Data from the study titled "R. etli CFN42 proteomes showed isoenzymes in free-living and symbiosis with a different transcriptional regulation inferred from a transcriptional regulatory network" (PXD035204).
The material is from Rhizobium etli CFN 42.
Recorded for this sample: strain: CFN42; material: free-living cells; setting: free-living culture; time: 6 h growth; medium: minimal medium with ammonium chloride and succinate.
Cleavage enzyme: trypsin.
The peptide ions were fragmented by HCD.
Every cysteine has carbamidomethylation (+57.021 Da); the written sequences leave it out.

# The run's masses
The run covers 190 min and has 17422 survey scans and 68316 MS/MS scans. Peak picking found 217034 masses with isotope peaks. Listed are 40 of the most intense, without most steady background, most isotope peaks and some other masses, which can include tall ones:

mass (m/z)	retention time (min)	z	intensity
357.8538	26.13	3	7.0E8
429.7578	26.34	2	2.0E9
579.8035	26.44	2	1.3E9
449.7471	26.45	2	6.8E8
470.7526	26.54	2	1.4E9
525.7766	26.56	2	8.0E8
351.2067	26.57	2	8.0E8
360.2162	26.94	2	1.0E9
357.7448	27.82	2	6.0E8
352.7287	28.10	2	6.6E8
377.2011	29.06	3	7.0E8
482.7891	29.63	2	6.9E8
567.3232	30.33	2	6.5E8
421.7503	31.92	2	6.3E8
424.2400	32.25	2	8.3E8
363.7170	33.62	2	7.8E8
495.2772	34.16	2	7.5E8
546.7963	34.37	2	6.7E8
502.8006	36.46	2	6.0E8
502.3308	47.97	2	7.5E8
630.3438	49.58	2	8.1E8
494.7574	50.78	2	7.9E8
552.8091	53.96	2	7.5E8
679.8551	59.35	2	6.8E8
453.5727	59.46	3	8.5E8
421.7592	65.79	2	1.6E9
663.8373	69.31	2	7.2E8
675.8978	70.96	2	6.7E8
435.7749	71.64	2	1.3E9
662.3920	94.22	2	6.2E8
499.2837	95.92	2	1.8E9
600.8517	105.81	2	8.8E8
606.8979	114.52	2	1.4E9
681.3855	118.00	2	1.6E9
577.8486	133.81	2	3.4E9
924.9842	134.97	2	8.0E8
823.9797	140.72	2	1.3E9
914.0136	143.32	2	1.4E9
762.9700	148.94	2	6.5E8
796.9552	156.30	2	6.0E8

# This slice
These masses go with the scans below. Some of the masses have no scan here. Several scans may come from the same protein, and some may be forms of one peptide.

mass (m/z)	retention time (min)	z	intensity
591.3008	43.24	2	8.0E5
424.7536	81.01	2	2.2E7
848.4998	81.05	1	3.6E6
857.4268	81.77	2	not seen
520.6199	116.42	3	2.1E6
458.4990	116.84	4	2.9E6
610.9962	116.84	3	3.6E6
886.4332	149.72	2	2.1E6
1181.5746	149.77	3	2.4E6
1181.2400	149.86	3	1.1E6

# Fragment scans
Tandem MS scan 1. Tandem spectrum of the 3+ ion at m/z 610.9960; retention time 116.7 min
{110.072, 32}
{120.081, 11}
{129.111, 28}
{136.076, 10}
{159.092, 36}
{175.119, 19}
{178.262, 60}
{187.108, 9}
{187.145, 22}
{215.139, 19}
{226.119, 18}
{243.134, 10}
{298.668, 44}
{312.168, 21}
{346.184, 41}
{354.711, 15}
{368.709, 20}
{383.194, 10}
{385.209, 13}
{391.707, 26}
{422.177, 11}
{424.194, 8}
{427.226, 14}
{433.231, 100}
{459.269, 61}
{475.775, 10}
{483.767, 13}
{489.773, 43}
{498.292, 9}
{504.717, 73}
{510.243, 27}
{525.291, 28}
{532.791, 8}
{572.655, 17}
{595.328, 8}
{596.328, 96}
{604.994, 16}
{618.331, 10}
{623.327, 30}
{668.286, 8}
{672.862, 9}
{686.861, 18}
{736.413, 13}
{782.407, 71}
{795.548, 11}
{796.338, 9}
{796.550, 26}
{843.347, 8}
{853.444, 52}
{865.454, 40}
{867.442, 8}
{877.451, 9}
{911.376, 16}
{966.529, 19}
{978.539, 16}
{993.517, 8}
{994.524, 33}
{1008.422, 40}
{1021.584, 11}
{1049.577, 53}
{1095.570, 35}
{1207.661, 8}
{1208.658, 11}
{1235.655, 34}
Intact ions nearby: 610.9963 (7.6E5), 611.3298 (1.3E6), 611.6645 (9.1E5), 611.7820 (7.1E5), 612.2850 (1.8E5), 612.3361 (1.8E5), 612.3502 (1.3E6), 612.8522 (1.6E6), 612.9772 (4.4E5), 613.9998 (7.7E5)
Explained peaks: 175.119 y1, 346.184 y3, 459.269 y4, 596.328 y5, 298.668 y5++, 782.407 y6, 391.707 y6++, 853.444 y7, 427.226 y7++, 966.529 y8, 483.767 y8++, 1095.570 y9, 1208.658 y10, 572.655 y14+++, 510.243 b4, 623.327 b5, 312.168 b5++, 736.413 b6, 368.709 b6++, 865.454 b7, 433.231 b7++, 978.539 b8, 489.773 b8++, 1049.577 b9, 525.291 b9++, 1235.655 b10, 618.331 b10++, 686.861 b11++, 383.194 y6-NH3++, 595.328 a5, 1021.584 a9, 1207.661 a10, 604.994 precursor-H2O+++, 215.139 internal IE-CO, 243.134 internal IE, 110.072 immonium H, 159.092 immonium W
Ranking:
- DRTHLIELAWHLGNR: 99%
From: Urease accessory protein UreE (ureE, Q2K520)

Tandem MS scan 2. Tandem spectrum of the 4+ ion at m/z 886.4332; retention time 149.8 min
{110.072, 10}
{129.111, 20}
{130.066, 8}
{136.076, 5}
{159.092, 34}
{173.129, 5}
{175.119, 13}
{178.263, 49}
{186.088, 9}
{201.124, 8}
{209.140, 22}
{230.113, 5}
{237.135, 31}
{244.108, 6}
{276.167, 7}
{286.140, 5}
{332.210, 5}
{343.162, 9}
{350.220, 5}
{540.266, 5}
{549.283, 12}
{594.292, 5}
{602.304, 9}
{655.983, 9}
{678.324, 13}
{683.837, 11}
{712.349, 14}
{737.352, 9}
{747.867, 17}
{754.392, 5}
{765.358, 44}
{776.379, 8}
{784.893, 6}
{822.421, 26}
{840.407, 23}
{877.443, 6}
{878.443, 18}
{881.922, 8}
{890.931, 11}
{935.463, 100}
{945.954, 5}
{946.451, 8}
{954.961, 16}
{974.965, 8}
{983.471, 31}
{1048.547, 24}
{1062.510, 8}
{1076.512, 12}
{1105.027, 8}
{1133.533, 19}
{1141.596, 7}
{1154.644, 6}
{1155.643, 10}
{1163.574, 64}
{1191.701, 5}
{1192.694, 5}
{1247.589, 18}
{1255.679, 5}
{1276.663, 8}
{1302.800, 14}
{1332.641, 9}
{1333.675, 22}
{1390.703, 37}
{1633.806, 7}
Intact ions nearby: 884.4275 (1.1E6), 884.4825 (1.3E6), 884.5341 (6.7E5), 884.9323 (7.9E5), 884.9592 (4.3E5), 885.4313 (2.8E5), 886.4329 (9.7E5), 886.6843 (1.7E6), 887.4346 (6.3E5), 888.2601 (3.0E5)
Explained peaks: 175.119 y1, 276.167 y2, 549.283 y4, 678.324 y5, 765.358 y6, 878.443 y7, 935.463 y8, 1048.547 y9, 1163.574 y10, 1276.663 y11, 1333.675 y12, 1390.703 y13, 1633.806 y15, 237.135 b2, 350.220 b3, 602.304 b11++, 683.837 b12++, 712.349 b13++, 747.867 b14++, 776.379 b15++, 840.407 b16++, 890.931 b17++, 594.292 b17+++, 954.961 b18++, 983.471 b19++, 655.983 b19+++, 1076.512 b20++, 1105.027 b21++, 1133.533 b22++, 1247.589 b24++, 1332.641 b26++, 332.210 b3-H2O, 945.954 b18-H2O++, 946.451 b18-NH3++, 974.965 b19-NH3++, 209.140 a2, 881.922 precursor-NH3++++, 173.129 internal LS-CO, 186.088 internal GQ, 201.124 internal LS, 230.113 internal QT, 244.108 internal GW, 286.140 internal GID, 343.162 internal GGID, 110.072 immonium H, 136.076 immonium Y, 159.092 immonium W
Ranking:
- HVIGGRPEGWNYGAGQTQGWGGIDIGLSECLTR selected as M+1: 99%
From: Alpha-galactoside ABC transporter, substrate-binding protein (agpA, Q2K083)

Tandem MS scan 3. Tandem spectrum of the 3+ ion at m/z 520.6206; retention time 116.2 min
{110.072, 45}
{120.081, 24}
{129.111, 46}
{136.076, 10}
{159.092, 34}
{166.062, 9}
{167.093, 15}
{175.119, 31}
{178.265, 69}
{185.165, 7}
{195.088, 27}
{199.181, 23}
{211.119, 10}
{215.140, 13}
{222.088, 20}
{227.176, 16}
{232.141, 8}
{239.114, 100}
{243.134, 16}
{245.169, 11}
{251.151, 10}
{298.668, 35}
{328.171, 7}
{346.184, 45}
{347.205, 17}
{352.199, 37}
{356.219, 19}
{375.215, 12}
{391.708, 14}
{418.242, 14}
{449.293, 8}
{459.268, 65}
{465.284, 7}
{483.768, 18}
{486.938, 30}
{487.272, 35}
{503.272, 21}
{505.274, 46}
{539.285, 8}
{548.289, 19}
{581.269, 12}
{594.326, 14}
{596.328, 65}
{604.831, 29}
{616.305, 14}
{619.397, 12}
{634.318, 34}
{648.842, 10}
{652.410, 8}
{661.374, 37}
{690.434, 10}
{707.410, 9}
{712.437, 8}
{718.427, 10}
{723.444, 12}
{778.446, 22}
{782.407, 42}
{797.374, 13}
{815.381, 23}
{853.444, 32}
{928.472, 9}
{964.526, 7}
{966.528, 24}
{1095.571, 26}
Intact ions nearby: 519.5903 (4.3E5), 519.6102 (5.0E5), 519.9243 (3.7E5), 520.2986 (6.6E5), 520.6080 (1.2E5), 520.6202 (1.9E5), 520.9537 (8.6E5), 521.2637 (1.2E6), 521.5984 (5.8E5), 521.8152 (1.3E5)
Against scan 1, the neutral mass is about 271.13 Da lighter. Shared peaks include scan 1's y5, y5++, y6, y6++, y7, y8, y8++ and y9. Moved by the same mass: scan 1's b4 to 239.114 (b2 here), b5 to 352.199 (b3 here), b6 to 465.284 (b4 here), b7 to 594.326 (b5 here), b8 to 707.410 (b6 here).
Explained peaks: 175.119 y1, 346.184 y3, 459.268 y4, 596.328 y5, 298.668 y5++, 782.407 y6, 391.708 y6++, 853.444 y7, 966.528 y8, 483.768 y8++, 1095.571 y9, 548.289 y9++, 604.831 y10++, 661.374 y11++, 486.938 y12+++, 239.114 b2, 352.199 b3, 465.284 b4, 594.326 b5, 707.410 b6, 778.446 b7, 964.526 b8, 328.171 y3-H2O, 539.285 y9-H2O++, 211.119 a2, 199.181 internal LI-CO, 215.140 internal IE-CO, 227.176 internal LI, 243.134 internal IE, 251.151 internal HL, 356.219 internal LIE, 110.072 immonium H, 159.092 immonium W, 487.272 y12+++ isotope
Ranking:
- THLIELAWHLGNR: 99%
From: Urease accessory protein UreE (ureE, Q2K520)
Looks chimeric with: GWFHSSLLESAATR, charge 3, m/z 521.26; its peaks: 347.205 y3, 418.242 y4, 505.274 y5, 634.318 y6, 815.381 b7, 928.472 b8

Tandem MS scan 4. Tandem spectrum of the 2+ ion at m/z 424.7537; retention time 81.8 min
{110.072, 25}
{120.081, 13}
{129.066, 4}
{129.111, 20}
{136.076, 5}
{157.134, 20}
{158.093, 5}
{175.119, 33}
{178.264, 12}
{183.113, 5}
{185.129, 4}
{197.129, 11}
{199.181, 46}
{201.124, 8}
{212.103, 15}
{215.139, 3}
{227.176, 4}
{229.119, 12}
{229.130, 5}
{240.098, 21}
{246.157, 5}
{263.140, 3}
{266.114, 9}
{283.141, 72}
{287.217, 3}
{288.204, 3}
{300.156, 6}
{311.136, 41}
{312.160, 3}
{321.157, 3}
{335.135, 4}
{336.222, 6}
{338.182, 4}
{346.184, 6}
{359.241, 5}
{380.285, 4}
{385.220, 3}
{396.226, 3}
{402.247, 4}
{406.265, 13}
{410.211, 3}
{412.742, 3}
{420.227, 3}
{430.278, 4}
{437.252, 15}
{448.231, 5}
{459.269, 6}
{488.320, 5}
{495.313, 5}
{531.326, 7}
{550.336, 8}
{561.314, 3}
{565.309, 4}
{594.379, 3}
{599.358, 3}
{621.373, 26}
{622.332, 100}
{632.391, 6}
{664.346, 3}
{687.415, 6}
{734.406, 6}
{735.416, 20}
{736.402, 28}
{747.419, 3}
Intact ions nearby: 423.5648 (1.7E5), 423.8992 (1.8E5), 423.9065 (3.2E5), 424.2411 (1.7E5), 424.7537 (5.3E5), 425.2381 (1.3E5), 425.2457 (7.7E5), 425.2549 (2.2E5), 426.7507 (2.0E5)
Explained peaks: 175.119 y1, 288.204 y2, 402.247 y3, 565.309 y4, 622.332 y5, 735.416 y6, 227.176 b2, 158.093 y1-NH3, 385.220 y3-NH3, 199.181 a2, 335.135 internal GYN, 136.076 immonium Y
Ranking:
- LIGYNLR: 99%
From: Alpha-galactoside ABC transporter, substrate-binding protein (agpA, Q2K083)

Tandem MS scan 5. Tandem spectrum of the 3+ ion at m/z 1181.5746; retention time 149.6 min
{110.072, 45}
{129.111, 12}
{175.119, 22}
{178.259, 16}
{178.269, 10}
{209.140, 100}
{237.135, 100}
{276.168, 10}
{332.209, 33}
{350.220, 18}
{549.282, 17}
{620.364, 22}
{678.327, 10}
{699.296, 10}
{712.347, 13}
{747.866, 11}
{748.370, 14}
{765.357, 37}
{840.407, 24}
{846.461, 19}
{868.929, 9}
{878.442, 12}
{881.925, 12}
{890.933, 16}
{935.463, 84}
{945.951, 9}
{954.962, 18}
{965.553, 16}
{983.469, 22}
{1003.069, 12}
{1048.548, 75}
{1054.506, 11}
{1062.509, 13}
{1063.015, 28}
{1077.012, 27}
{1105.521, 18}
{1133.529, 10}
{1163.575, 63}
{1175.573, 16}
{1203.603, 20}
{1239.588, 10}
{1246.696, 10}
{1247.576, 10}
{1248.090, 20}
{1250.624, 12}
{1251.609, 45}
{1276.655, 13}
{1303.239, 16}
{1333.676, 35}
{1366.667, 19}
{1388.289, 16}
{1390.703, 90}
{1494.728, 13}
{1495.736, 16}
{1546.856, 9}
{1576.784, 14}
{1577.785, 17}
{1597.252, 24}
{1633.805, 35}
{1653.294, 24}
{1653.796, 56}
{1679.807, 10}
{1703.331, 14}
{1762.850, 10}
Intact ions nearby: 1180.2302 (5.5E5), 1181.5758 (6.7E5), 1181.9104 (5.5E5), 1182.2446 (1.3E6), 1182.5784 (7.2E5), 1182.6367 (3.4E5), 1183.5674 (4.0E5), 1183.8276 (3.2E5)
Explained peaks: 175.119 y1, 276.168 y2, 549.282 y4, 678.327 y5, 765.357 y6, 878.442 y7, 935.463 y8, 1048.548 y9, 1163.575 y10, 1276.655 y11, 1333.676 y12, 1390.703 y13, 1576.784 y14, 1633.805 y15, 1653.294 y31++, 237.135 b2, 350.220 b3, 620.364 b6, 846.461 b8, 1203.603 b11, 1366.667 b12, 712.347 b13++, 1494.728 b14, 747.866 b14++, 1679.807 b16, 840.407 b16++, 890.933 b17++, 954.962 b18++, 983.469 b19++, 1133.529 b22++, 332.209 b3-H2O, 1762.850 b17-H2O, 881.925 b17-H2O++, 945.951 b18-H2O++, 209.140 a2, 1175.573 precursor-NH3+++, 110.072 immonium H, 748.370 b14++ isotope, 1495.736 b14 isotope, 1577.785 y14 isotope, 1653.796 y31++ isotope
Ranking:
- HVIGGRPEGWNYGAGQTQGWGGIDIGLSECLTR selected as M+1: 99%
From: Alpha-galactoside ABC transporter, substrate-binding protein (agpA, Q2K083)

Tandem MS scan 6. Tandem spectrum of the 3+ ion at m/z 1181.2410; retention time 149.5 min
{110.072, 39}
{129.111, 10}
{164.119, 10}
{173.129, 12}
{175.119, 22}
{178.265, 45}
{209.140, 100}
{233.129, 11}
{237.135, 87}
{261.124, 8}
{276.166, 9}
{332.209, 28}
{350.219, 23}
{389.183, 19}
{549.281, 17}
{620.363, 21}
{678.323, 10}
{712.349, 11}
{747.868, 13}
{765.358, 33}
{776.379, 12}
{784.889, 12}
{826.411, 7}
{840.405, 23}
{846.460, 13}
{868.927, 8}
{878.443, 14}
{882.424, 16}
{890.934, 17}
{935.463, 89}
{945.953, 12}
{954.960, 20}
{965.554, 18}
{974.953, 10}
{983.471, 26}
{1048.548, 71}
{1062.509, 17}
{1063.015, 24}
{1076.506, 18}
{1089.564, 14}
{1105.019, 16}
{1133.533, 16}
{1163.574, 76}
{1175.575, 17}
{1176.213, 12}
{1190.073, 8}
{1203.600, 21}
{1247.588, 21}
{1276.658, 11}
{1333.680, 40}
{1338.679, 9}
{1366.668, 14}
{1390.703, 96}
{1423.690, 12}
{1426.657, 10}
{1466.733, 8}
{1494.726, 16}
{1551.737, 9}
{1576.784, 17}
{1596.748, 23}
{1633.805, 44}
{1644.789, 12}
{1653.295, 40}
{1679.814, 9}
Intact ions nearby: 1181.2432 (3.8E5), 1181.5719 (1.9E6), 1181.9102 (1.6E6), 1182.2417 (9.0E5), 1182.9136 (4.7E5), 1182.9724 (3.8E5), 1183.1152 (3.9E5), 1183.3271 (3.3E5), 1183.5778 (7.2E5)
Explained peaks: 175.119 y1, 276.166 y2, 549.281 y4, 678.323 y5, 765.358 y6, 878.443 y7, 935.463 y8, 1048.548 y9, 1163.574 y10, 1276.658 y11, 1333.680 y12, 1390.703 y13, 1576.784 y14, 1633.805 y15, 1596.748 y30++, 1653.295 y31++, 237.135 b2, 350.219 b3, 620.363 b6, 846.460 b8, 1089.564 b10, 1203.600 b11, 1366.668 b12, 1423.690 b13, 712.349 b13++, 1494.726 b14, 747.868 b14++, 1551.737 b15, 776.379 b15++, 1679.814 b16, 840.405 b16++, 890.934 b17++, 954.960 b18++, 983.471 b19++, 1076.506 b20++, 1105.019 b21++, 1133.533 b22++, 1190.073 b23++, 1247.588 b24++, 1644.789 y31-NH3++, 332.209 b3-H2O, 882.424 b17-NH3++, 945.953 b18-H2O++, 974.953 b19-NH3++, 209.140 a2, 1338.679 a12, 1466.733 a14, 1175.575 precursor-NH3+++, 110.072 immonium H
Ranking:
- HVIGGRPEGWNYGAGQTQGWGGIDIGLSECLTR: 99%
From: Alpha-galactoside ABC transporter, substrate-binding protein (agpA, Q2K083)

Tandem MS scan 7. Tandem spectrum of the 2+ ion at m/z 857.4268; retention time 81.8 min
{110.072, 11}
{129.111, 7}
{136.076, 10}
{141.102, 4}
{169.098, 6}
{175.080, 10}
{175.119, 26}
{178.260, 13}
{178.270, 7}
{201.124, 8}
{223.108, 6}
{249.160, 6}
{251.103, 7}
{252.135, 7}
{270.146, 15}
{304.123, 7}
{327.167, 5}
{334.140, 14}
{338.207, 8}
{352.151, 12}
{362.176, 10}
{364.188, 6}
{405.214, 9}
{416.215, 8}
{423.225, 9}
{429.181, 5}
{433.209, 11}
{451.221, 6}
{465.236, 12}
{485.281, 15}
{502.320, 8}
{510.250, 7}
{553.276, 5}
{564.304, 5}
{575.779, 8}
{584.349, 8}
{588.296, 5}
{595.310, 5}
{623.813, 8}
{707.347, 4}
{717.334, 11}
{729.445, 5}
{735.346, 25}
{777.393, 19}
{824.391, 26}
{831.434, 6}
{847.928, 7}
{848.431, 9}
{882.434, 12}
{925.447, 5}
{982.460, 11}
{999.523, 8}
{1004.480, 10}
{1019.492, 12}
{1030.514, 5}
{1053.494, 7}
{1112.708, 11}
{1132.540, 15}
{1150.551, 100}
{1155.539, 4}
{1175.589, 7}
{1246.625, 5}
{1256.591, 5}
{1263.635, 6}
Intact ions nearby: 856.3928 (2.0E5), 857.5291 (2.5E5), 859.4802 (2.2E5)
Explained peaks: 416.215 y4, 553.276 y5, 824.391 y8, 925.447 y9, 982.460 y10, 1053.494 y11, 1150.551 y12, 575.779 y12++, 1263.635 y13, 201.124 b2, 451.221 b4, 564.304 b5, 1132.540 y12-H2O, 623.813 y13-NH3++, 270.146 b3-H2O, 433.209 b4-H2O, 423.225 a4, 848.431 precursor-H2O++, 141.102 internal PA-CO, 169.098 internal PA, 223.108 internal SY-CO, 251.103 internal SY, 327.167 internal PAGT, 334.140 internal TSY-H2O, 352.151 internal TSY, 364.188 internal SYL, 465.236 internal TSYL, 110.072 immonium H, 136.076 immonium Y
Ranking:
- VTSYLPAGTPSSHPTAQ: 99%
From: Urease accessory protein UreE (ureE, Q2K520)

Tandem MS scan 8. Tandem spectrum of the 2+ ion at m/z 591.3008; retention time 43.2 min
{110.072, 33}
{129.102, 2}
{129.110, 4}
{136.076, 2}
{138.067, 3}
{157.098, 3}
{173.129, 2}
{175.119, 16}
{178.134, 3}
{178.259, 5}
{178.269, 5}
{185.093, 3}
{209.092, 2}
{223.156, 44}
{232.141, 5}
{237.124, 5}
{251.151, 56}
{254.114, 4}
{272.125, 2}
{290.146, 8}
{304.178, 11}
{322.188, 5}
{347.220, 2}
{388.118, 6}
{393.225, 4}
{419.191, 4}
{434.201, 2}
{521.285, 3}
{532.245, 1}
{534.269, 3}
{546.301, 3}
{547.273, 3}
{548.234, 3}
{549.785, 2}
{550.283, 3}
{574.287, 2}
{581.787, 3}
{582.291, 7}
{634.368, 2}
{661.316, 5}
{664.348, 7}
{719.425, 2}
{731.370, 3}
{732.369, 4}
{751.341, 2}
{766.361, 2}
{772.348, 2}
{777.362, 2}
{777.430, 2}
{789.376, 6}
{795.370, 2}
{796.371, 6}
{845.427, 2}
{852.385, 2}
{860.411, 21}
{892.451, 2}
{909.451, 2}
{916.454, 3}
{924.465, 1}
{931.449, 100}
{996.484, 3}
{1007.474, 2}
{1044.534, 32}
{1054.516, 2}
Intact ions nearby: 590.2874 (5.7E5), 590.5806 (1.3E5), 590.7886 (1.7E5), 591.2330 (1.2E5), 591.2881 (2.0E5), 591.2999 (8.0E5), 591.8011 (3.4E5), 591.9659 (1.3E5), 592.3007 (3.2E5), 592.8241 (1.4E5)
Explained peaks: 175.119 y1, 290.146 y2, 419.191 y3, 548.234 y4, 661.316 y5, 789.376 y6, 860.411 y7, 931.449 y8, 1044.534 y9, 251.151 b2, 322.188 b3, 393.225 b4, 521.285 b5, 634.368 b6, 892.451 b8, 1007.474 b9, 772.348 y6-NH3, 304.178 b3-H2O, 223.156 a2, 582.291 precursor-H2O++, 110.072 immonium H
Ranking:
- HLAAQIEEDR: 99%
From: Urease accessory protein UreE (ureE, Q2K520)

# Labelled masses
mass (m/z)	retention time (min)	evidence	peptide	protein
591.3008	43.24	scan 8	HLAAQIEEDR	ureE
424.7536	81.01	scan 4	LIGYNLR	agpA
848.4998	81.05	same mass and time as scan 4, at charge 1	LIGYNLR	agpA
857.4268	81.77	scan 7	VTSYLPAGTPSSHPTAQ	ureE
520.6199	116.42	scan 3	THLIELAWHLGNR	ureE
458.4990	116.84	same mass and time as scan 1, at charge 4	DRTHLIELAWHLGNR	ureE
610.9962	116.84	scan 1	DRTHLIELAWHLGNR	ureE
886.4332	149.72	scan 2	HVIGGRPEGWNYGAGQTQGWGGIDIGLSECLTR selected as M+1	agpA
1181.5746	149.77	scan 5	HVIGGRPEGWNYGAGQTQGWGGIDIGLSECLTR selected as M+1	agpA
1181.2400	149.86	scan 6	HVIGGRPEGWNYGAGQTQGWGGIDIGLSECLTR	agpA

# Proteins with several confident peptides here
- Scans 1, 3, 7 and 8: 4 peptides of Urease accessory protein UreE (ureE, Q2K520). These scans cover residues 39-55 and 118-142 of its 228 residues.
- Scans 2, 4, 5 and 6: 2 peptides of Alpha-galactoside ABC transporter, substrate-binding protein (agpA, Q2K083). These scans cover residues 108-140 and 379-385 of its 694 residues.